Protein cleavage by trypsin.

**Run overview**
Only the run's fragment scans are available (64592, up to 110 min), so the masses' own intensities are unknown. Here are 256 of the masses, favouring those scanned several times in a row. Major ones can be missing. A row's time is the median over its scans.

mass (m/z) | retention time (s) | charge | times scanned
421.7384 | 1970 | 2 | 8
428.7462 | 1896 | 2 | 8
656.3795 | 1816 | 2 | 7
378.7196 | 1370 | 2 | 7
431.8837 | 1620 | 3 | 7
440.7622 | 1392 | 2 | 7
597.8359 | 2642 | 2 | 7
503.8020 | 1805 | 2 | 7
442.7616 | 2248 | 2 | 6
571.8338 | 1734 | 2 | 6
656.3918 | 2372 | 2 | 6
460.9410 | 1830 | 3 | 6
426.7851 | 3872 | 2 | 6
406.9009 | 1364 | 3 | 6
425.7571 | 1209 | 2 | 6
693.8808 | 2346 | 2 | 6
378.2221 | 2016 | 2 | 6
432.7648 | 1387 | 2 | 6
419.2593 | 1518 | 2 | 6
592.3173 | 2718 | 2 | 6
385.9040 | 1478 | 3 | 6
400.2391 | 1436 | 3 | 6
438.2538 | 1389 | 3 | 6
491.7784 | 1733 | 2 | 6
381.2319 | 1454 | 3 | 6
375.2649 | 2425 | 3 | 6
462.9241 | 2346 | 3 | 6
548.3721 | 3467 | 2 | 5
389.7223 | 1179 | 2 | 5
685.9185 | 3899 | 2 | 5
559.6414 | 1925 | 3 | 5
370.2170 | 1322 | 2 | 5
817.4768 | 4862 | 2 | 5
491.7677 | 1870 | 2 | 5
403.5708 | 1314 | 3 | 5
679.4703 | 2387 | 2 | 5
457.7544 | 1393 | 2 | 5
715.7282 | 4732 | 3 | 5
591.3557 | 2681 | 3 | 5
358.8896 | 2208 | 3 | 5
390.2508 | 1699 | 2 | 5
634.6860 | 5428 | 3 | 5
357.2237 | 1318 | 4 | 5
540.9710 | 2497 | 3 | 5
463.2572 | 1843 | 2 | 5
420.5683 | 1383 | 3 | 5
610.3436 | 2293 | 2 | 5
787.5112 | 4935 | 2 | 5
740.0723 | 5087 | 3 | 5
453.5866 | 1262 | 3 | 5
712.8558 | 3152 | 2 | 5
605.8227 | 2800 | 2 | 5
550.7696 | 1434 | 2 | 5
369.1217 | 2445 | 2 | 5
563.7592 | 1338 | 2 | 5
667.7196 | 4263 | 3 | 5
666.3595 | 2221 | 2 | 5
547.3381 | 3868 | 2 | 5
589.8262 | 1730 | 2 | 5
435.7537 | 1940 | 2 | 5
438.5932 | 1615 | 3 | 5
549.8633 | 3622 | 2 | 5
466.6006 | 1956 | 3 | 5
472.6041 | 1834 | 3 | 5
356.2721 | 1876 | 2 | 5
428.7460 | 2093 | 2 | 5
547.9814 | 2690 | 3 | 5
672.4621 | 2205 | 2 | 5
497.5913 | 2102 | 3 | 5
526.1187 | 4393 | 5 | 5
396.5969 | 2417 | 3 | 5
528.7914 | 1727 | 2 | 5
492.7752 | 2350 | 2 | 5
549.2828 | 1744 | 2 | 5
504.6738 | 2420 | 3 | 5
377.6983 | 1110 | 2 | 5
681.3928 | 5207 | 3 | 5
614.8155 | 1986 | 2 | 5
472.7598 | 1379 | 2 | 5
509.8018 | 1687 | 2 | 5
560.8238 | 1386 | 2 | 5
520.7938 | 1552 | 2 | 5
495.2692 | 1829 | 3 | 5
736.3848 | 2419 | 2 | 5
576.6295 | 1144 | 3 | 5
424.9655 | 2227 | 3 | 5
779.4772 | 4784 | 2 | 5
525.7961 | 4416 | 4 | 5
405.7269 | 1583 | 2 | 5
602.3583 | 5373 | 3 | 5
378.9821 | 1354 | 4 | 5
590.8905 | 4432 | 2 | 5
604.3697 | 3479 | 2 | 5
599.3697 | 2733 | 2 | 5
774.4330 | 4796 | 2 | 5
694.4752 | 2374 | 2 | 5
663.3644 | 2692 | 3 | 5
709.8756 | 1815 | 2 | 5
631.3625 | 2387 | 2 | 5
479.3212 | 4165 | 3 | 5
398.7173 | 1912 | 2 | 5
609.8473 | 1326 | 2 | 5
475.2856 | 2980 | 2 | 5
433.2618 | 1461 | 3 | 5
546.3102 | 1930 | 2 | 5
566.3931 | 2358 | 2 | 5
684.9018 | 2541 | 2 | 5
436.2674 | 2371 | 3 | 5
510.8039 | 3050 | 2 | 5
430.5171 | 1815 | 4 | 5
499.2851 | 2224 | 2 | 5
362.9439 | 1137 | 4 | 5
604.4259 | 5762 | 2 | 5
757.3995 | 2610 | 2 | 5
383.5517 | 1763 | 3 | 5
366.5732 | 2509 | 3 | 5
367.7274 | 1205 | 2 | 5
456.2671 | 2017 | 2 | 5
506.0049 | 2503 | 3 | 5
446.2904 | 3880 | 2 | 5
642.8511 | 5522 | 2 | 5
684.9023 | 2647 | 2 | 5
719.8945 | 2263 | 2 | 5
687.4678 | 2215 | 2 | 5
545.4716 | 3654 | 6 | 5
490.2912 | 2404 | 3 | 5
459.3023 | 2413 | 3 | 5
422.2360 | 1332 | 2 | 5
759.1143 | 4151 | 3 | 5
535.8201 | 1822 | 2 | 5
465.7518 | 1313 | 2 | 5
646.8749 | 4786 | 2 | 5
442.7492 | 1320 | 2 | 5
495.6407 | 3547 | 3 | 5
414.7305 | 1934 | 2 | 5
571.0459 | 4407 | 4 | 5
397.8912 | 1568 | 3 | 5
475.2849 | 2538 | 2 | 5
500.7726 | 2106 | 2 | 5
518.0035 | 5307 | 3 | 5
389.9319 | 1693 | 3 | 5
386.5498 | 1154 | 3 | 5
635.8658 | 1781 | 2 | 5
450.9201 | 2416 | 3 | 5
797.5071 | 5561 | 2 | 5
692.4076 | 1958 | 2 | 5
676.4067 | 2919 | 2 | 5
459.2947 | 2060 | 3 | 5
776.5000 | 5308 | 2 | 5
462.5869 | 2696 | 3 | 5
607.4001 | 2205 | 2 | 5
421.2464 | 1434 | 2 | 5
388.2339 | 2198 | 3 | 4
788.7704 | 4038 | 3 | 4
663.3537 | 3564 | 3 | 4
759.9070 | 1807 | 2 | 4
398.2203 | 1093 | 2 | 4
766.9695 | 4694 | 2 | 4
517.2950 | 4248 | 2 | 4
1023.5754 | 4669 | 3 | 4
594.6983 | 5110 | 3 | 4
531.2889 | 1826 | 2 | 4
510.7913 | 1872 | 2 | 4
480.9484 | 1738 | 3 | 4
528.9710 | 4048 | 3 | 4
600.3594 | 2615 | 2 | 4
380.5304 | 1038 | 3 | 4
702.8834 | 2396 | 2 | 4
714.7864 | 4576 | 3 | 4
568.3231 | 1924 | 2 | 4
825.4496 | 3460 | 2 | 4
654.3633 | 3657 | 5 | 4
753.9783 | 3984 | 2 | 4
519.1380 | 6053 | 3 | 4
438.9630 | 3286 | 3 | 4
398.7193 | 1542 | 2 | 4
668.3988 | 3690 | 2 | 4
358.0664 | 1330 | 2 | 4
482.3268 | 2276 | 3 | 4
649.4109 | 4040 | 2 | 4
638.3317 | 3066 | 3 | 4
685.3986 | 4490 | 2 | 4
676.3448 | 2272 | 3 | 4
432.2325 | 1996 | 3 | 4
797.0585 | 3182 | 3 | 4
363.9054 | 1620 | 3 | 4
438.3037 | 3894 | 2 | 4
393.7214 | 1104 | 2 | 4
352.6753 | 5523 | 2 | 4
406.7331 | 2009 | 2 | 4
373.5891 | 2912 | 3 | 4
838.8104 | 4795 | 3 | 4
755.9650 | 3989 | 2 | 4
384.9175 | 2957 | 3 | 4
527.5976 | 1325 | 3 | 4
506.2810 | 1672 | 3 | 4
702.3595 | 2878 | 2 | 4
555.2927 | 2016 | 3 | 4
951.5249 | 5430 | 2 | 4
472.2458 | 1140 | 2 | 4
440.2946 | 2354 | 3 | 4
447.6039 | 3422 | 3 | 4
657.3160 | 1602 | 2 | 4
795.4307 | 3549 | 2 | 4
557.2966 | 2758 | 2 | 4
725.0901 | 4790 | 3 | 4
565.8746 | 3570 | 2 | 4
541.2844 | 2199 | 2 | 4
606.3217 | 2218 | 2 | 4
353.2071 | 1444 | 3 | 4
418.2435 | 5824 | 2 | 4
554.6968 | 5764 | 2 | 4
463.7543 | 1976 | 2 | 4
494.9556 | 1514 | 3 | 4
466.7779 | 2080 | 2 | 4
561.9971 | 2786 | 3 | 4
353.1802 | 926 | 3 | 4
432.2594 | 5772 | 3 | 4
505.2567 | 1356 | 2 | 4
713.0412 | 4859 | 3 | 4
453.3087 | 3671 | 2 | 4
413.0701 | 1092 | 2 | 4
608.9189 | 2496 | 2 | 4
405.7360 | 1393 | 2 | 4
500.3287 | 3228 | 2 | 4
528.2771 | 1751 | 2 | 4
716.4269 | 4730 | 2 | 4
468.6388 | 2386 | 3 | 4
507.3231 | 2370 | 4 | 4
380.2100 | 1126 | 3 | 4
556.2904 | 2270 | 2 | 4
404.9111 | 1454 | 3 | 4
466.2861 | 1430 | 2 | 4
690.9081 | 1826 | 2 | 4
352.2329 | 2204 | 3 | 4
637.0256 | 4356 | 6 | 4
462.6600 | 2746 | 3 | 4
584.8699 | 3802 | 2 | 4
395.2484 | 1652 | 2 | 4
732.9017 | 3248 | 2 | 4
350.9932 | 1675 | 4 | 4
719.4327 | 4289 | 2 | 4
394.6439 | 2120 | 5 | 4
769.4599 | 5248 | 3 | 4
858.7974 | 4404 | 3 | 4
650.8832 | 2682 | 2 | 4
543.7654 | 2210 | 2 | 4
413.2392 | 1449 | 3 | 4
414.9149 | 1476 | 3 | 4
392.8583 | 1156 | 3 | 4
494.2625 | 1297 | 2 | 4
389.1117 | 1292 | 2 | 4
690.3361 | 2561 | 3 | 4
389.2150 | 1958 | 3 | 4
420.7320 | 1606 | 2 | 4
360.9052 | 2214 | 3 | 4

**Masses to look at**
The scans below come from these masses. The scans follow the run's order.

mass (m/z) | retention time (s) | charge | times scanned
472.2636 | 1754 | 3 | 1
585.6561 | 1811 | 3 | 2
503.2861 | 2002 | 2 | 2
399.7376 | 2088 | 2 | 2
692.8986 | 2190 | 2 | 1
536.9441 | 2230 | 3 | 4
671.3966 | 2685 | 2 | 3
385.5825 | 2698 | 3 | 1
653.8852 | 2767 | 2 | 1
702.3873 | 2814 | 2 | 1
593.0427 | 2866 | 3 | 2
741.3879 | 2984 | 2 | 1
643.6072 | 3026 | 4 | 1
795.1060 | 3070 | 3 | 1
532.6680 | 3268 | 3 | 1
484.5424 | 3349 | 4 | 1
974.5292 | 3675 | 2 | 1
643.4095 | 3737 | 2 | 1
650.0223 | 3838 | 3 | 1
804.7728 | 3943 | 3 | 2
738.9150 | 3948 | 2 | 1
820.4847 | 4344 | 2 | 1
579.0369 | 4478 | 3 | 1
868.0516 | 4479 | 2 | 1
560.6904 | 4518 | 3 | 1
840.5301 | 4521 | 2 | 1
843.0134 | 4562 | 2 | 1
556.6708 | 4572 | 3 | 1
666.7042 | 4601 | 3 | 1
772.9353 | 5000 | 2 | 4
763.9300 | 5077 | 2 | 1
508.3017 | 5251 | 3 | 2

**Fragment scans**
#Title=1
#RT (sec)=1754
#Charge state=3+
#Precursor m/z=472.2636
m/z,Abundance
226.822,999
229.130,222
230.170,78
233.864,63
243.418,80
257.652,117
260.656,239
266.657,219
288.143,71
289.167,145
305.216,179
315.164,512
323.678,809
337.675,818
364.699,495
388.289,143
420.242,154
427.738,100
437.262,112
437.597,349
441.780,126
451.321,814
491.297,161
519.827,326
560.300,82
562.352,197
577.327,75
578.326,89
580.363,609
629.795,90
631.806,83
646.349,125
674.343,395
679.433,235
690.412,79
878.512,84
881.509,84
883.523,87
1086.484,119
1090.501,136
Fragment ions: no assignments
Best candidate: unknown

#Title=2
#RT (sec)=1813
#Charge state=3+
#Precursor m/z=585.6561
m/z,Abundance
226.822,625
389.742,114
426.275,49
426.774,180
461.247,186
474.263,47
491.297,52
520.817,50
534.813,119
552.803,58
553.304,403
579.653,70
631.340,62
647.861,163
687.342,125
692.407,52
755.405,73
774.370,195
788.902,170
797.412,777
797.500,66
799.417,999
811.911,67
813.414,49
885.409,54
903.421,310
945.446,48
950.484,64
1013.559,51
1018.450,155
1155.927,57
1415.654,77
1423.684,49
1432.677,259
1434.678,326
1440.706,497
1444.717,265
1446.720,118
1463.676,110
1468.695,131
Fragment ions: b(2)^2 = 426.774, y(4) = 461.247, b(3)^2 = 491.297, b(4)^2 = 534.813, p-H2O^3 = 579.653, b(6)^2 = 647.861, y(6) = 687.342, b(8)^2 = 755.405, y(7) = 774.370, y(8)-H2O = 885.409, y(8) = 903.421, y(9) = 1018.450
Best candidate: [TMTpro]-K[TMTpro]DESPESQAR
ID confidence: 99%
Next best: none

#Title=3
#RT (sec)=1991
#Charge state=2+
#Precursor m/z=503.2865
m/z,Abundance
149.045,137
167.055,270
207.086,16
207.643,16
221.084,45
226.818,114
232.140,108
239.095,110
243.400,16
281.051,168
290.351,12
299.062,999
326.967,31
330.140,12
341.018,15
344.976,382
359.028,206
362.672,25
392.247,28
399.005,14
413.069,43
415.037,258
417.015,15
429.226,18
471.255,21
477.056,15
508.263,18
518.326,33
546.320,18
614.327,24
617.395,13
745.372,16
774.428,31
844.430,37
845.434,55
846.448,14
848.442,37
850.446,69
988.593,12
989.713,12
Fragment ions: y(2) = 232.140, y(3)-NH3 = 330.140, b(1) = 392.247, a(3) = 518.326, b(3) = 546.320, y(6) = 614.327, b(5) = 774.428
Best candidate: [TMTpro]-SPGLDGR
ID confidence: 85%
Next best: anything else (15%)

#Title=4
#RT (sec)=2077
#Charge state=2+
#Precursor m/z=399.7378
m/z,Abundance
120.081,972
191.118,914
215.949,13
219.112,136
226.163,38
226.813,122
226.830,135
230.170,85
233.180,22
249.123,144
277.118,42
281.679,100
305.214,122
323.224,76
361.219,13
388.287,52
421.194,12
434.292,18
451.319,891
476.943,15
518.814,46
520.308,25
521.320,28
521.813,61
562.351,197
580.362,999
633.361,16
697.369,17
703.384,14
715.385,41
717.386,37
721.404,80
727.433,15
Fragment ions: no assignments
Best candidate: no confident match

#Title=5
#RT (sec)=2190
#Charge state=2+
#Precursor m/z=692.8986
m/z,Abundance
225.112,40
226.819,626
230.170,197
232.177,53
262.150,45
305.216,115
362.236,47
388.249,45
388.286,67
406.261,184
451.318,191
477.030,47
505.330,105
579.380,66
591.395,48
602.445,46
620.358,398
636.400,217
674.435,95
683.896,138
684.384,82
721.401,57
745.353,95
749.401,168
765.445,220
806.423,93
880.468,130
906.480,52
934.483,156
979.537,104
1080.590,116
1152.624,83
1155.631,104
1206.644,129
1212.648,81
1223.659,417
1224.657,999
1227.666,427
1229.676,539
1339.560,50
Fragment ions: cleaved tag = 305.216, b(1) = 406.261, y(1) = 451.318, b(2) = 505.330, y(2) = 579.380, b(3) = 620.358, y(3) = 636.400, p-H2O^2 = 683.896, p-NH3^2 = 684.384, a(4) = 721.401, b(4) = 749.401, y(4) = 765.445, b(5) = 806.423, y(5) = 880.468, a(6) = 906.480, b(6) = 934.483, y(6) = 979.537
Best candidate: [TMTpro]-TVDEGQK[TMTpro]
ID confidence: 99%
Next best: none

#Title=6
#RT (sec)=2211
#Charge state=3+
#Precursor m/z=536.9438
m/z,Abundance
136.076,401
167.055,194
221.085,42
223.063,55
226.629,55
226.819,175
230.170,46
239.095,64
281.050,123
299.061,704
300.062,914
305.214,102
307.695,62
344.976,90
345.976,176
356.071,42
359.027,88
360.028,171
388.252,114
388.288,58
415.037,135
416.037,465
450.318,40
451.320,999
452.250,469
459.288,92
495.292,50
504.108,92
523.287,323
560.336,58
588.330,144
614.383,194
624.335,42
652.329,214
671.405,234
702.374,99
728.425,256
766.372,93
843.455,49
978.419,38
Fragment ions: imm. Y = 136.076, cleaved tag = 305.214, y(2)^2 = 307.695, y(1) = 451.320, b(1) = 452.250, b(2)-CH4SO = 459.288, a(2) = 495.292, b(2) = 523.287, b(3)-CH4SO = 588.330, y(2) = 614.383, a(3) = 624.335, b(3) = 652.329, y(3) = 671.405, b(4)-CH4SO = 702.374, y(4) = 728.425, b(4) = 766.372, y(5) = 843.455, b(7)-NH3 = 978.419
Best candidate: [TMTpro]-M[Oxidation]AENN[Deamidated]GGYK[TMTpro]
ID confidence: 99%
Next best: none

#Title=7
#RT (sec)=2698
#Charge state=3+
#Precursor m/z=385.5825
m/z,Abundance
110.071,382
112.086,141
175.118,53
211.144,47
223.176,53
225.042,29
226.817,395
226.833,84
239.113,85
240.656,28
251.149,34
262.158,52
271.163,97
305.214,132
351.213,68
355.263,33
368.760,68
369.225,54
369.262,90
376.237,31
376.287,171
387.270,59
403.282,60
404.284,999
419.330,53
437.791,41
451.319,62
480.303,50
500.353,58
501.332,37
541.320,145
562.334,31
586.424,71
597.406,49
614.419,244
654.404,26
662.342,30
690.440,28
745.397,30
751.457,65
Fragment ions: imm. R-NH3 = 112.086, y(1) = 175.118, int(PL) = 211.144, y(4)-H2O^2 = 262.158, y(4)^2 = 271.163, cleaved tag = 305.214, int(LVR) = 369.262, a(1) = 376.287, b(1) = 404.284, b(2) = 501.332, y(4) = 541.320, a(3) = 586.424, b(3) = 614.419, y(5) = 654.404, y(6) = 751.457
Best candidate: [TMTpro]-VPLVRE[Dehydrated]R
ID confidence: 85%
Next best: anything else (15%)

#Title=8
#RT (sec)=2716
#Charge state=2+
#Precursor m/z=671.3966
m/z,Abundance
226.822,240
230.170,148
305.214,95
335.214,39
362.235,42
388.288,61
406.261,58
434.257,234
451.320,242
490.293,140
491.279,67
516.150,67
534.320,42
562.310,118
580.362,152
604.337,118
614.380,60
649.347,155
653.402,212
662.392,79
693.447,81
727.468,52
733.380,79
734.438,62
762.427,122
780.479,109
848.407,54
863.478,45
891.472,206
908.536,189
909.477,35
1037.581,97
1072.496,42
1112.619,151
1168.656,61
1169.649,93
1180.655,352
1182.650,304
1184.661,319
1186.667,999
Fragment ions: cleaved tag = 305.214, a(1) = 406.261, b(1) = 434.257, y(1) = 451.320, b(2) = 491.279, a(3) = 534.320, b(3) = 562.310, y(2) = 580.362, b(4) = 649.347, p-H2O^2 = 662.392, y(3) = 693.447, a(5) = 734.438, b(5) = 762.427, y(4) = 780.479, a(6) = 863.478, b(6) = 891.472, y(6) = 908.536
Best candidate: [TMTpro]-EGASLEK[TMTpro]
ID confidence: 99%
Next best: none

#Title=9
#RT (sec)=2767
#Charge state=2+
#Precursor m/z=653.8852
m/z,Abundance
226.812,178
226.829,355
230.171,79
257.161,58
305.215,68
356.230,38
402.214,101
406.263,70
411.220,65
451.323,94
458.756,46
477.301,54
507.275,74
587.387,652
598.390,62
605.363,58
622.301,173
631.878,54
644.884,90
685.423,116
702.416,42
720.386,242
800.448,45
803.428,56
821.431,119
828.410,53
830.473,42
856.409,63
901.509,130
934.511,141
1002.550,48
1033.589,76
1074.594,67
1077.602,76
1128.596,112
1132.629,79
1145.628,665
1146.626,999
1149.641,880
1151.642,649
Fragment ions: y(2)-NH3 = 257.161, cleaved tag = 305.215, y(3)-NH3 = 356.230, b(1) = 406.263, b(2) = 477.301, y(5) = 587.387, b(3) = 605.363, p-H2O^2 = 644.884, y(6) = 702.416, b(4) = 720.386, b(5)-H2O = 803.428, b(5) = 821.431, y(7) = 830.473, y(8) = 901.509, b(6) = 934.511, b(7) = 1033.589
Best candidate: [TMTpro]-TAQDTIVVR
ID confidence: 99%
Next best: none

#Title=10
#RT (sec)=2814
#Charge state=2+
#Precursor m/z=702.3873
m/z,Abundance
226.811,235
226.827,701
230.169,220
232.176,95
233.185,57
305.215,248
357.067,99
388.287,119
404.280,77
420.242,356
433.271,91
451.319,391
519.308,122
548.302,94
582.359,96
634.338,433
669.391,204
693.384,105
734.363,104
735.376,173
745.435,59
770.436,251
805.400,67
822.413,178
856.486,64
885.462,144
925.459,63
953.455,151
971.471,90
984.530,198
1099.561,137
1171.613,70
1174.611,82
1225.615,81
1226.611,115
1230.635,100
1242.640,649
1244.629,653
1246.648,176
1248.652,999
Fragment ions: cleaved tag = 305.215, b(1) = 420.242, y(1) = 451.319, b(2) = 519.308, y(2) = 582.359, b(3) = 634.338, y(3) = 669.391, p-H2O^2 = 693.384, b(4) = 735.376, y(4) = 770.436, b(5) = 822.413, y(5) = 885.462, a(6) = 925.459, b(6) = 953.455, y(6) = 984.530
Best candidate: [TMTpro]-DVDTSMK[TMTpro]
ID confidence: 99%
Next best: none

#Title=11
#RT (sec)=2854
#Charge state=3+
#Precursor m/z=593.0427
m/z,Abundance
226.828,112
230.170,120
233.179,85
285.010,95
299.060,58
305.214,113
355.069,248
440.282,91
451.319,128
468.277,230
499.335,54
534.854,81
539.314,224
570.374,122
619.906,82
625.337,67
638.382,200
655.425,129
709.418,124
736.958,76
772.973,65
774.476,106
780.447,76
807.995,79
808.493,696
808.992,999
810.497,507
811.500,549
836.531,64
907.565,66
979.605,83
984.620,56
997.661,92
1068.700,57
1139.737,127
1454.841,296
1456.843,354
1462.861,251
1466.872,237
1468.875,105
Fragment ions: cleaved tag = 305.214, a(1) = 440.282, y(1) = 451.319, b(1) = 468.277, y(4)^2 = 499.335, y(5)^2 = 534.854, b(2) = 539.314, y(6)^2 = 570.374, y(7)^2 = 619.906, b(3) = 638.382, y(8)^2 = 655.425, b(4) = 709.418, y(4) = 997.661, y(5) = 1068.700, y(6) = 1139.737
Best candidate: [TMTpro]-YAVAAGGK[TMTpro]K[TMTpro]
ID confidence: 99%
Next best: none

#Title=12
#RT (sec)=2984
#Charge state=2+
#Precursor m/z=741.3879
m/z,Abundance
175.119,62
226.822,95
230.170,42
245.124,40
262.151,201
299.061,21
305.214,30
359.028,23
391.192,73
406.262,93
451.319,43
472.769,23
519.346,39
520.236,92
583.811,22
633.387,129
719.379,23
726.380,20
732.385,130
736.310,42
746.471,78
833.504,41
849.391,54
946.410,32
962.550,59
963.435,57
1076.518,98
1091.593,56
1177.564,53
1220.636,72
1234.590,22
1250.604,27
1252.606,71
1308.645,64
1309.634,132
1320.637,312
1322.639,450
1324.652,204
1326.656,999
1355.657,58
Fragment ions: y(1) = 175.119, y(2)-NH3 = 245.124, y(2) = 262.151, cleaved tag = 305.214, y(3) = 391.192, b(1) = 406.262, b(2) = 519.346, y(4) = 520.236, b(3) = 633.387, p-H2O^2 = 732.385, y(6) = 736.310, b(4) = 746.471, b(5) = 833.504, y(7) = 849.391, y(8)-NH3 = 946.410, b(6) = 962.550, y(8) = 963.435, y(9) = 1076.518, b(7) = 1091.593, b(8) = 1220.636
Best candidate: [TMTpro]-TLNLSEEESR
ID confidence: 99%
Next best: none

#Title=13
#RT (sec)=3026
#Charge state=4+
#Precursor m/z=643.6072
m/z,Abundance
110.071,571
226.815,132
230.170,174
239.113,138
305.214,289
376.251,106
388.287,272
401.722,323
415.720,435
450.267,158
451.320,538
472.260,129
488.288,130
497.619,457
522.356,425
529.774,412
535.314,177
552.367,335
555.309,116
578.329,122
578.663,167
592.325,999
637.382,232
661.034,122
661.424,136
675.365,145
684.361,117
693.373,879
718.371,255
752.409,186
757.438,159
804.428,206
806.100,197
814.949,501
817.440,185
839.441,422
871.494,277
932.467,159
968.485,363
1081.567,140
Fragment ions: imm. H = 110.071, int(TH) = 239.113, cleaved tag = 305.214, b(1) = 376.251, b(5)^2 = 415.720, y(1) = 451.320, b(6)^2 = 472.260, b(8)^3 = 497.619, y(2) = 522.356, b(7)^2 = 529.774, b(9)^3 = 535.314, b(10)^3 = 578.329, b(10)^3 13C = 578.663, b(3) = 592.325, y(3) = 637.382, int(LDK[TMTpro]) = 661.424, b(4)-H2O = 675.365, b(4) = 693.373, y(4) = 752.409, y(8)^2 = 757.438, y(9)^2 = 814.949, y(5) = 839.441, y(10)^2 = 871.494, y(6) = 968.485, y(7) = 1081.567
Best candidate: [TMTpro]-ATDTHLDK[TMTpro]IESDDAK[TMTpro]
ID confidence: 99%
Next best: none

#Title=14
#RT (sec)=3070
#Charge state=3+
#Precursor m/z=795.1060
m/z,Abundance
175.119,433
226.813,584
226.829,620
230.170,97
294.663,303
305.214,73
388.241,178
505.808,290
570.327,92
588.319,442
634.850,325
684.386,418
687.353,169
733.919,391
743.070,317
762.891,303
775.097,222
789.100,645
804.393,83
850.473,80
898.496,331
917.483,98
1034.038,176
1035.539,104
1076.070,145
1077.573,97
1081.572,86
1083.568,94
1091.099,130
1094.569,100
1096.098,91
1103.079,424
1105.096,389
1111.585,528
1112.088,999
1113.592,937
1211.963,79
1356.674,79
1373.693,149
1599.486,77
Fragment ions: y(1) = 175.119, y(5)^2 = 294.663, cleaved tag = 305.214, y(3) = 388.241, b(4)^2 = 505.808, b(5)^2 = 570.327, y(5) = 588.319, b(6)^2 = 634.850, b(7)^2 = 684.386, y(12)^2 = 687.353, b(8)^2 = 733.919, p-H2O^3 = 789.100, y(7) = 804.393, b(11)^2 = 898.496, y(8) = 917.483, b(15)-H2O^2 = 1096.098, b(15)^2 = 1105.096, y(12)-NH3 = 1356.674, y(12) = 1373.693
Best candidate: [TMTpro]-AK[TMTpro]SDEEVVLTDAEGRR
ID confidence: 99%
Next best: none

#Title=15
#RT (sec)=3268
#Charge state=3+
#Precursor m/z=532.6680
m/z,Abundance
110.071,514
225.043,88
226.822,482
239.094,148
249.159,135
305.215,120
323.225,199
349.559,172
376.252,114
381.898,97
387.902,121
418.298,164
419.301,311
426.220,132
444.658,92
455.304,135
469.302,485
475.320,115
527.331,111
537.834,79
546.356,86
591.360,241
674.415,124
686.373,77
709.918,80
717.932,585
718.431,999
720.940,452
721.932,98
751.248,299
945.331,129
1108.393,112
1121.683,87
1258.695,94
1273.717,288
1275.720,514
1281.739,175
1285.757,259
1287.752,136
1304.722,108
Fragment ions: cleaved tag = 305.215, b(1) = 376.252, b(2) = 475.320, b(3) = 546.356, b(4) = 674.415, y(7) = 1121.683
Best candidate: [TMTpro]-AVAQMALK[TMTpro]R
ID confidence: 90%
Next best: none

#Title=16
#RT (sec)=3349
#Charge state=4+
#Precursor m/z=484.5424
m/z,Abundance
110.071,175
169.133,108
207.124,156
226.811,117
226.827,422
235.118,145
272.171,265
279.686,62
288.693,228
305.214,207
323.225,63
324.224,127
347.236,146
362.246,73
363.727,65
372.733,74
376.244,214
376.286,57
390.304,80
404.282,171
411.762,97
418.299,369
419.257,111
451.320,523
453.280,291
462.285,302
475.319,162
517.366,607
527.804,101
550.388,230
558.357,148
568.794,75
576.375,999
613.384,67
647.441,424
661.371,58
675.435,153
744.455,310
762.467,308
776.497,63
Fragment ions: imm. H = 110.071, int(PH-CO) = 207.124, int(PH) = 235.118, cleaved tag = 305.214, y(3)^2 = 324.224, b(4)^2 = 376.244, a(1) = 390.304, b(5)^2 = 411.762, b(1) = 418.299, y(1) = 451.320, b(6)-H2O^2 = 453.280, b(6)^2 = 462.285, b(2) = 517.366, b(7)^2 = 527.804, y(2) = 550.388, y(3) = 647.441, y(9)^2 = 661.371
Best candidate: [TMTpro]-LVPHATMPHPVK[TMTpro]
ID confidence: 99%
Next best: none

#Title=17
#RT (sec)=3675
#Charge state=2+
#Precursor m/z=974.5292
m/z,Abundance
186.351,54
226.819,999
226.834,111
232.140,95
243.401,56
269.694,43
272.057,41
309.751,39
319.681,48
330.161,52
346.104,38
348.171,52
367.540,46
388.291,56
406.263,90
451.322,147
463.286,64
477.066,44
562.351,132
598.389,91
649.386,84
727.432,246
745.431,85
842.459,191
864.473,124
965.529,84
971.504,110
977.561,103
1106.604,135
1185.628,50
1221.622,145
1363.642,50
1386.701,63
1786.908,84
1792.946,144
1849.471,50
Fragment ions: b(1) = 406.263, y(1) = 451.322, b(2) = 463.286, b(3) = 562.351, y(2) = 598.389, b(4) = 649.386, y(3) = 727.432, y(4) = 842.459, b(6) = 864.473, p-H2O^2 = 965.529, y(5) = 971.504, b(7) = 977.561, b(8) = 1106.604, y(7) = 1185.628, b(9) = 1221.622, y(9) = 1386.701
Best candidate: [TMTpro]-TGVSNTLEN[Deamidated]EFK[TMTpro]
ID confidence: 99%
Next best: none

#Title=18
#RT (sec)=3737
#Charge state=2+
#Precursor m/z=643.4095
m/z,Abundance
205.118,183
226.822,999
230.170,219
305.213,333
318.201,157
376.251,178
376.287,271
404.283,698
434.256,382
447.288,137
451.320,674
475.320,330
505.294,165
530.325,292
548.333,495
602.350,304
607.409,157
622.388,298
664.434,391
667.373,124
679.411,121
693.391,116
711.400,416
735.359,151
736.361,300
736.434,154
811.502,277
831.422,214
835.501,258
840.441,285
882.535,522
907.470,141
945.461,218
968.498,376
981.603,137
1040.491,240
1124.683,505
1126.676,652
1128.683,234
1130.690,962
Fragment ions: cleaved tag = 305.213, a(1) = 376.287, b(1) = 404.283, y(1) = 451.320, b(2) = 475.320, y(3) = 607.409, b(3) = 622.388, y(4) = 664.434, b(4) = 679.411, b(5) = 736.434, y(5) = 811.502, b(6) = 835.501, y(6) = 882.535
Best candidate: [TMTpro]-VAFGGVK[TMTpro]
ID confidence: 99%
Next best: none

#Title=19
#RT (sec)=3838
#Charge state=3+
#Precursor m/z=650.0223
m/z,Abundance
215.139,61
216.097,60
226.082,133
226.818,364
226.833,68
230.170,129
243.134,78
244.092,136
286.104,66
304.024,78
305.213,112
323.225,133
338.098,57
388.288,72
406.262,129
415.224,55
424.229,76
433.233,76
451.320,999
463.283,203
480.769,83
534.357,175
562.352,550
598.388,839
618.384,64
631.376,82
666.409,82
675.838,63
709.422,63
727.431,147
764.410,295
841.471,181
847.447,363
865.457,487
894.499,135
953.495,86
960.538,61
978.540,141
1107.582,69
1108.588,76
The same neutral mass as scan 17, in a different charge state, but 3 min later. A modification may sit on another residue here, which would move the fragments between the two sites. Shared peaks include that scan's b(1), b(2), b(3), y(1), y(2) and y(3).
Fragment ions: int(TL) = 215.139, int(EN-CO) = 216.097, int(EN-H2O) = 226.082, int(LE) = 243.134, int(EN) = 244.092, cleaved tag = 305.213, b(1) = 406.262, y(1) = 451.320, b(2) = 463.283, a(3) = 534.357, b(3) = 562.352, y(2) = 598.388, b(4)-H2O = 631.376, y(3)-H2O = 709.422, y(3) = 727.431, b(5) = 764.410, y(4) = 841.471, b(6)-H2O = 847.447, b(6) = 865.457, y(5)-NH3 = 953.495, b(7)-H2O = 960.538, b(7) = 978.540, b(8) = 1107.582, b(8) 13C = 1108.588
Best candidate: [TMTpro]-TGVSN[Deamidated]TLENEFK[TMTpro]
ID confidence: 99%
Next best: none

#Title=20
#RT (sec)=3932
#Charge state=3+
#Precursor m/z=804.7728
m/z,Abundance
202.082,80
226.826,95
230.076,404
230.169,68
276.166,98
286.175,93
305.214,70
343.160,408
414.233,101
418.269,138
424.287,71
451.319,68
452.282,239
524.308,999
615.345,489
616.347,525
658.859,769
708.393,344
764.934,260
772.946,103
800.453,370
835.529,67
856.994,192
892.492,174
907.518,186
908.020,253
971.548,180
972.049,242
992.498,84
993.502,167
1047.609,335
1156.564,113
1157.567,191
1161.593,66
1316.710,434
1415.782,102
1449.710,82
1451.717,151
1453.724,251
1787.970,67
Fragment ions: a(2) = 202.082, b(2) = 230.076, int(ATL) = 286.175, cleaved tag = 305.214, b(3) = 343.160, y(4)^2 = 418.269, y(1) = 451.319, y(6)^2 = 524.308, y(9)^2 = 658.859, y(10)^2 = 708.393, y(11)^2 = 764.934, y(12)^2 = 800.453, y(4) = 835.529, y(13)^2 = 856.994, y(14)^2 = 907.518, y(14)^2 13C = 908.020, y(16)^2 = 971.548, y(16)^2 13C = 972.049, y(6) = 1047.609, y(9) = 1316.710, y(10) = 1415.782
Best candidate: NDLQGATLAIVPGDPDRVEK[TMTpro]
ID confidence: 99%
Next best: none

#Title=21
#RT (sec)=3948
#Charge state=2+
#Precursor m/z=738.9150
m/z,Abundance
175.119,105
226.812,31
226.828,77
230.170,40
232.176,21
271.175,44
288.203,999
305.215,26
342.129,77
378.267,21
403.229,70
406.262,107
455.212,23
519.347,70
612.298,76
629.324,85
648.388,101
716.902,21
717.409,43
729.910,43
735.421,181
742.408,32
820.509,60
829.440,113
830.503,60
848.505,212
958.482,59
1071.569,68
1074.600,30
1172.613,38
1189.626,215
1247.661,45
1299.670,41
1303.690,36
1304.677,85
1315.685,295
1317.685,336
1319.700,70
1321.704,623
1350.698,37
Fragment ions: y(1) = 175.119, y(2)-NH3 = 271.175, y(2) = 288.203, cleaved tag = 305.215, int(PED) = 342.129, a(1) = 378.267, y(3) = 403.229, b(1) = 406.262, int(LPED) = 455.212, b(2) = 519.347, y(5)-NH3 = 612.298, y(5) = 629.324, b(3) = 648.388, b(4)-H2O = 717.409, p-H2O^2 = 729.910, b(4) = 735.421, y(6) = 742.408, a(5) = 820.509, y(7) = 829.440, b(5) = 848.505, y(8) = 958.482, y(9) = 1071.569, b(7) = 1074.600, b(8) = 1189.626
Best candidate: [TMTpro]-TIESLPEDLR
ID confidence: 99%
Next best: none

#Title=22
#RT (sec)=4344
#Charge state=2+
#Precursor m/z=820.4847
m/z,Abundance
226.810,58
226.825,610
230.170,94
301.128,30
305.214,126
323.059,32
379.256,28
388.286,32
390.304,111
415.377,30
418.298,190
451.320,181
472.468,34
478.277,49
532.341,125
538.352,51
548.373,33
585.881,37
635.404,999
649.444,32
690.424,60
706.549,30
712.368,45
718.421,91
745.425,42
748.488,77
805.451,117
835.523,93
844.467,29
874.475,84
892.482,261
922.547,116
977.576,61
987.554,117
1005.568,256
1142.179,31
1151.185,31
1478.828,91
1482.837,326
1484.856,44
Fragment ions: int(NW) = 301.128, cleaved tag = 305.214, a(1) = 390.304, b(1) = 418.298, y(1) = 451.320, b(2) = 532.341, y(2) = 538.352, y(3) = 635.404, a(3) = 690.424, b(3) = 718.421, y(4) = 748.488, b(4) = 805.451, y(5) = 835.523, b(5)-H2O = 874.475, b(5) = 892.482, y(6) = 922.547, a(6) = 977.576, b(6)-H2O = 987.554, b(6) = 1005.568
Best candidate: [TMTpro]-INWSSIPSK[TMTpro]
ID confidence: 99%
Next best: none

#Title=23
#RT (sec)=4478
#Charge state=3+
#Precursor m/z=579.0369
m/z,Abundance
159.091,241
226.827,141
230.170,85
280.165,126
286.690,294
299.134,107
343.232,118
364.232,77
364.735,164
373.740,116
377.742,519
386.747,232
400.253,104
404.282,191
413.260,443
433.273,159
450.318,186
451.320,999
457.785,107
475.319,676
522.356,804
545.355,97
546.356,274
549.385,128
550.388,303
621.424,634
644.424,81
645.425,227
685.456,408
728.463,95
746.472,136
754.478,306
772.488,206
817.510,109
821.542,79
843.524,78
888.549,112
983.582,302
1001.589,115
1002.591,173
Fragment ions: b(1) = 404.282, y(1) = 451.320, b(2) = 475.319, y(2) = 522.356, y(3) = 621.424, b(4) = 685.456, b(5)-H2O = 754.478, b(5) = 772.488, y(5) = 821.542, b(6) = 843.524, b(8)-H2O = 983.582, b(8) = 1001.589
Best candidate: [TMTpro]-VAPISAASIVAK[TMTpro]
ID confidence: 99%
Next best: none
Another precursor seems to contribute: [TMTpro]-QLVTAANWVK[TMTpro] [z=3] - b(2) = 546.356, y(2) = 550.388, b(3) = 645.425, b(4) = 746.472, b(5) = 817.510, b(6) = 888.549, b(7) = 1002.591

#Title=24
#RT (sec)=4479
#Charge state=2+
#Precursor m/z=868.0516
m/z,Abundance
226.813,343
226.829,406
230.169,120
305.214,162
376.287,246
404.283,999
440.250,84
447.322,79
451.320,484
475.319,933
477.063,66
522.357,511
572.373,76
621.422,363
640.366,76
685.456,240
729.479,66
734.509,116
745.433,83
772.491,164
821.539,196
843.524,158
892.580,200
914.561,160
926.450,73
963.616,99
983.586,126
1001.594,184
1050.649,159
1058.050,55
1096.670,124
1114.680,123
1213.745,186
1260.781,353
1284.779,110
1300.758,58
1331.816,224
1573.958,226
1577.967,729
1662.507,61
The same neutral mass as scan 23, in a different charge state and at about the same time. Recurring here: that scan's b(4), b(5), b(6), b(8), y(1), y(2), y(3) and y(5).
Fragment ions: cleaved tag = 305.214, a(1) = 376.287, b(1) = 404.283, int(PISAA) = 440.250, a(2) = 447.322, y(1) = 451.320, b(2) = 475.319, y(2) = 522.357, b(3) = 572.373, y(3) = 621.422, b(4) = 685.456, y(4) = 734.509, b(5) = 772.491, y(5) = 821.539, b(6) = 843.524, y(6) = 892.580, b(7) = 914.561, y(7) = 963.616, b(8)-H2O = 983.586, b(8) = 1001.594, y(8) = 1050.649, b(9)-H2O = 1096.670, b(9) = 1114.680, b(10) = 1213.745, y(10) = 1260.781, b(11) = 1284.779, y(11) = 1331.816
Best candidate: [TMTpro]-VAPISAASIVAK[TMTpro]
ID confidence: 99%
Next best: none

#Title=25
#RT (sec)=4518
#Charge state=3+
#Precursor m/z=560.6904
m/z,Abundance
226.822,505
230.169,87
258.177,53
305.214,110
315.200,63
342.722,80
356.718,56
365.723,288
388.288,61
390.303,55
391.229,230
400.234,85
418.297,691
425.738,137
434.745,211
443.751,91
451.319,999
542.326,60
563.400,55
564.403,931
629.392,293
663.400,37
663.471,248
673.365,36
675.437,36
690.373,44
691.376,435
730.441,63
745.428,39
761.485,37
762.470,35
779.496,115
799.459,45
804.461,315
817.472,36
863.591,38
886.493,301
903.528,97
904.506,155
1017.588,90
Fragment ions: cleaved tag = 305.214, a(1) = 390.303, b(1) = 418.297, y(1) = 451.319, y(2) = 564.403, b(3) = 629.392, y(3) = 663.471, b(4) = 730.441, b(5)-H2O = 799.459, b(5) = 817.472, y(5) = 863.591, b(6)-H2O = 886.493, b(6) = 904.506, b(7) = 1017.588
Best candidate: [TMTpro]-LPNTSSLVLK[TMTpro]
ID confidence: 99%
Next best: none

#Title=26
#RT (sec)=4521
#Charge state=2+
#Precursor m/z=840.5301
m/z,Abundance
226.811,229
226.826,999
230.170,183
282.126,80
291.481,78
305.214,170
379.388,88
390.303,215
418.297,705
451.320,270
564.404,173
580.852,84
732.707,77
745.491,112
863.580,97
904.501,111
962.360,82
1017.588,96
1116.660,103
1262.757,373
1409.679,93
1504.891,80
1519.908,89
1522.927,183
The same neutral mass as scan 25, in a different charge state and at about the same time. Shared peaks include that scan's b(1), b(6), b(7), y(1), y(2) and y(5).
Fragment ions: cleaved tag = 305.214, a(1) = 390.303, b(1) = 418.297, y(1) = 451.320, y(2) = 564.404, y(5) = 863.580, b(6) = 904.501, b(7) = 1017.588, b(8) = 1116.660, y(9) = 1262.757
Best candidate: [TMTpro]-LPNTSSLVLK[TMTpro]
ID confidence: 99%
Next best: none

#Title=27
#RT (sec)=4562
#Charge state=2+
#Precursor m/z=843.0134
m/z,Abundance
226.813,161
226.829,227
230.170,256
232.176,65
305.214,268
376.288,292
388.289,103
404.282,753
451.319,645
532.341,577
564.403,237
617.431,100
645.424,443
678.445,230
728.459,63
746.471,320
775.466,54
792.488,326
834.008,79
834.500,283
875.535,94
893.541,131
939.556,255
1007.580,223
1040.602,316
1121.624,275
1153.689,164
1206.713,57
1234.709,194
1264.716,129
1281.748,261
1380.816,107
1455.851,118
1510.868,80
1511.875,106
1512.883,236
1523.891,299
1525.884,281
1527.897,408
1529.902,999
Fragment ions: cleaved tag = 305.214, a(1) = 376.288, b(1) = 404.282, y(1) = 451.319, b(2) = 532.341, y(2) = 564.403, a(3) = 617.431, b(3) = 645.424, y(3) = 678.445, b(4)-H2O = 728.459, b(4) = 746.471, y(4)-NH3 = 775.466, y(4) = 792.488, p-H2O^2 = 834.008, p-NH3^2 = 834.500, b(5)-H2O = 875.535, b(5) = 893.541, y(5) = 939.556, b(6) = 1007.580, y(6) = 1040.602, b(7) = 1121.624, y(7) = 1153.689, a(8) = 1206.713, b(8) = 1234.709, y(8)-NH3 = 1264.716, y(8) = 1281.748
Best candidate: [TMTpro]-VQLTFNNLK[TMTpro]
ID confidence: 75%
Next best: [TMTpro]-VQITFNNLK[TMTpro] (25%)

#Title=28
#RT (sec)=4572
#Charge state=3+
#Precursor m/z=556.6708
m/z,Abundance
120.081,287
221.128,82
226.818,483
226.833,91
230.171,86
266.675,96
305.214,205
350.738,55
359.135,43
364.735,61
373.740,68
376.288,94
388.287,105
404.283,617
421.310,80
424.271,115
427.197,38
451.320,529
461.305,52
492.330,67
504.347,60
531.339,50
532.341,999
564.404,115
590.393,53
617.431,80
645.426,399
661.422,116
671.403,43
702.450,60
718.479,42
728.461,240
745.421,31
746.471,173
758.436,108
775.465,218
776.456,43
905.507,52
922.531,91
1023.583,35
Fragment ions: imm. F = 120.081, cleaved tag = 305.214, int(FNN[Ammonia-loss]) = 359.135, a(1) = 376.288, b(1) = 404.283, y(1) = 451.320, a(2) = 504.347, b(2) = 532.341, y(2) = 564.404, a(3) = 617.431, b(3) = 645.426, y(3) = 661.422, a(4) = 718.479, b(4)-H2O = 728.461, b(4) = 746.471, y(4)-NH3 = 758.436, y(4) = 775.465, y(5)-NH3 = 905.507, y(5) = 922.531, y(6) = 1023.583
Best candidate: [TMTpro]-VQLTFNN[Ammonia-loss]LK[TMTpro]
ID confidence: 50%
Next best: [TMTpro]-VQLTFN[Ammonia-loss]NLK[TMTpro] (25%); anything else (25%)

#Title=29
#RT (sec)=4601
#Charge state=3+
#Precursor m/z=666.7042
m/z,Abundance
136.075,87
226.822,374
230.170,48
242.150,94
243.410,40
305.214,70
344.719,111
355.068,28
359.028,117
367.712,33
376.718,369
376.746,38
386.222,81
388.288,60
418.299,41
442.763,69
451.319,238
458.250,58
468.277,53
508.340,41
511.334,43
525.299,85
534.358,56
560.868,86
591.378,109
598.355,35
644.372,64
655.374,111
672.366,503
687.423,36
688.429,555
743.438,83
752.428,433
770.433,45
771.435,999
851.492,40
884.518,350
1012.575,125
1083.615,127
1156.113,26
Fragment ions: imm. Y = 136.075, int(IQ) = 242.150, cleaved tag = 305.214, y(4)-CH4SO^2 = 344.719, y(4)^2 = 376.718, y(1) = 451.319, y(5)^2 = 458.250, b(1) = 468.277, b(2) = 525.299, y(2)-CH4SO = 534.358, y(3)-CH4SO = 591.378, y(2) = 598.355, a(3) = 644.372, y(3) = 655.374, b(3) = 672.366, y(4)-CH4SO = 688.429, a(4) = 743.438, y(4) = 752.428, b(4) = 771.435, y(5)-CH4SO = 851.492, b(5) = 884.518, b(6) = 1012.575, b(7) = 1083.615
Best candidate: [TMTpro]-YGFVIQAYPGM[Oxidation]K[TMTpro]
ID confidence: 99%
Next best: none

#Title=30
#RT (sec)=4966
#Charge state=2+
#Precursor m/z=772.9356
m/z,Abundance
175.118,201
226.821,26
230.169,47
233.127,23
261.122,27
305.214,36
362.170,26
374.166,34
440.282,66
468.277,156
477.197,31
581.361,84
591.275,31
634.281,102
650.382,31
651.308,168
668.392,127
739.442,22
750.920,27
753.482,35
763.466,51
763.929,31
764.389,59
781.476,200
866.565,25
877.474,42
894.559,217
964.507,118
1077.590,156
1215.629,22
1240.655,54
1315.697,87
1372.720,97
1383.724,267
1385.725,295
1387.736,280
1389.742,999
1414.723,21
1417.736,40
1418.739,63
Fragment ions: y(1) = 175.118, int(PY-CO) = 233.127, int(PY) = 261.122, cleaved tag = 305.214, int(PYT) = 362.170, y(3)-NH3 = 374.166, a(1) = 440.282, b(1) = 468.277, int(PYTD) = 477.197, b(2) = 581.361, y(5)-NH3 = 634.281, b(3)-H2O = 650.382, y(5) = 651.308, b(3) = 668.392, a(4) = 753.482, b(4)-H2O = 763.466, p-H2O^2 = 763.929, y(6) = 764.389, b(4) = 781.476, a(5) = 866.565, y(7) = 877.474, b(5) = 894.559, y(8) = 964.507, y(9) = 1077.590
Best candidate: [TMTpro]-YLSLLPYTDR
ID confidence: 99%
Next best: none

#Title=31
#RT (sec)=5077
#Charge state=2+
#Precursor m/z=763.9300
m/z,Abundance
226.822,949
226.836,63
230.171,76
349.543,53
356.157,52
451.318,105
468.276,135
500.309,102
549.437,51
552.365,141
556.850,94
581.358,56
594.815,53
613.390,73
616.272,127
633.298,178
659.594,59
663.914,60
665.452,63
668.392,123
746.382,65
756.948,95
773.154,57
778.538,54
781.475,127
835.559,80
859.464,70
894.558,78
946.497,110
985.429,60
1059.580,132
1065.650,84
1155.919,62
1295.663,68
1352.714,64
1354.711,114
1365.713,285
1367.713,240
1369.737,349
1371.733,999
Fragment ions: y(3)-NH3 = 356.157, b(1) = 468.276, b(2) = 581.358, y(5)-NH3 = 616.272, y(5) = 633.298, b(3) = 668.392, y(6) = 746.382, b(4) = 781.475, y(7) = 859.464, b(5) = 894.558, y(8) = 946.497, y(9) = 1059.580
Best candidate: [TMTpro]-YLSLLPYTD[Dehydrated]R
ID confidence: 45%
Next best: [TMTpro]-YLSLLPYT[Dehydrated]DR (40%); anything else (15%)

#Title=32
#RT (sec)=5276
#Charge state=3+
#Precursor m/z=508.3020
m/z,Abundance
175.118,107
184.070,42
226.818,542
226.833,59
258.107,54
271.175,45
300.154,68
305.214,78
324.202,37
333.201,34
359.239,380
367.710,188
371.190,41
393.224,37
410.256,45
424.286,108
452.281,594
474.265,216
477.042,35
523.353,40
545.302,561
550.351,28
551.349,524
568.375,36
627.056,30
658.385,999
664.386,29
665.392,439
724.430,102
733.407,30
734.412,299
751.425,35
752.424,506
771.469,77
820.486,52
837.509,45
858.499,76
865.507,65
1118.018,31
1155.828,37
Fragment ions: y(1) = 175.118, int(ADA) = 258.107, y(2)-NH3 = 271.175, int(LAD) = 300.154, cleaved tag = 305.214, y(3) = 359.239, int(LADA) = 371.190, a(1) = 424.286, b(1) = 452.281, y(4) = 474.265, a(2) = 523.353, y(5) = 545.302, b(2) = 551.349, y(6) = 658.385, b(3) = 665.392, a(4) = 724.430, b(4)-H2O = 734.412, b(4) = 752.424, y(7) = 771.469, a(5) = 837.509, y(8) = 858.499, b(5) = 865.507
Best candidate: [TMTpro]-FVNSILADAIR
ID confidence: 99%
Next best: none

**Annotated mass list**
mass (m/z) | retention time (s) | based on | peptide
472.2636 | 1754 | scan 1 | unlabelled
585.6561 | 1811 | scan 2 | [TMTpro]-K[TMTpro]DESPESQAR
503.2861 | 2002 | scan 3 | [TMTpro]-SPGLDGR
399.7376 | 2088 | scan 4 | unlabelled
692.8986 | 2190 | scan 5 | [TMTpro]-TVDEGQK[TMTpro]
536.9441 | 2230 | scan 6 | [TMTpro]-M[Oxidation]AENN[Deamidated]GGYK[TMTpro]
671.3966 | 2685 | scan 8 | [TMTpro]-EGASLEK[TMTpro]
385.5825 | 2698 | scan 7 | [TMTpro]-VPLVRE[Dehydrated]R
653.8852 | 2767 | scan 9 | [TMTpro]-TAQDTIVVR
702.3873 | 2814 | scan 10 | [TMTpro]-DVDTSMK[TMTpro]
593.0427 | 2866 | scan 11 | [TMTpro]-YAVAAGGK[TMTpro]K[TMTpro]
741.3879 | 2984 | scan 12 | [TMTpro]-TLNLSEEESR
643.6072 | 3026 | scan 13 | [TMTpro]-ATDTHLDK[TMTpro]IESDDAK[TMTpro]
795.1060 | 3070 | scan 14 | [TMTpro]-AK[TMTpro]SDEEVVLTDAEGRR
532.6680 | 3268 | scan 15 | [TMTpro]-AVAQMALK[TMTpro]R
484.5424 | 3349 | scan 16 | [TMTpro]-LVPHATMPHPVK[TMTpro]
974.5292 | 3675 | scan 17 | [TMTpro]-TGVSNTLEN[Deamidated]EFK[TMTpro]
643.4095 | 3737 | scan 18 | [TMTpro]-VAFGGVK[TMTpro]
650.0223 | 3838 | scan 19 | [TMTpro]-TGVSN[Deamidated]TLENEFK[TMTpro]
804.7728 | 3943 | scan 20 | NDLQGATLAIVPGDPDRVEK[TMTpro]
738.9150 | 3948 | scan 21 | [TMTpro]-TIESLPEDLR
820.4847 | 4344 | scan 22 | [TMTpro]-INWSSIPSK[TMTpro]
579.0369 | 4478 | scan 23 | [TMTpro]-VAPISAASIVAK[TMTpro]
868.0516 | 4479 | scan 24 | [TMTpro]-VAPISAASIVAK[TMTpro]
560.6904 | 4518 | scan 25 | [TMTpro]-LPNTSSLVLK[TMTpro]
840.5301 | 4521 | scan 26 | [TMTpro]-LPNTSSLVLK[TMTpro]
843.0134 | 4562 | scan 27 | [TMTpro]-VQLTFNNLK[TMTpro] (I or L uncertain)
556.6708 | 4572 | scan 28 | [TMTpro]-VQLTFNN[Ammonia-loss]LK[TMTpro] (only a guess)
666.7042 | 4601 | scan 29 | [TMTpro]-YGFVIQAYPGM[Oxidation]K[TMTpro]
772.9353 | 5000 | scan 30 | [TMTpro]-YLSLLPYTDR
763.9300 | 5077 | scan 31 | [TMTpro]-YLSLLPYTD[Dehydrated]R (site uncertain)
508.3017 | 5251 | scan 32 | [TMTpro]-FVNSILADAIR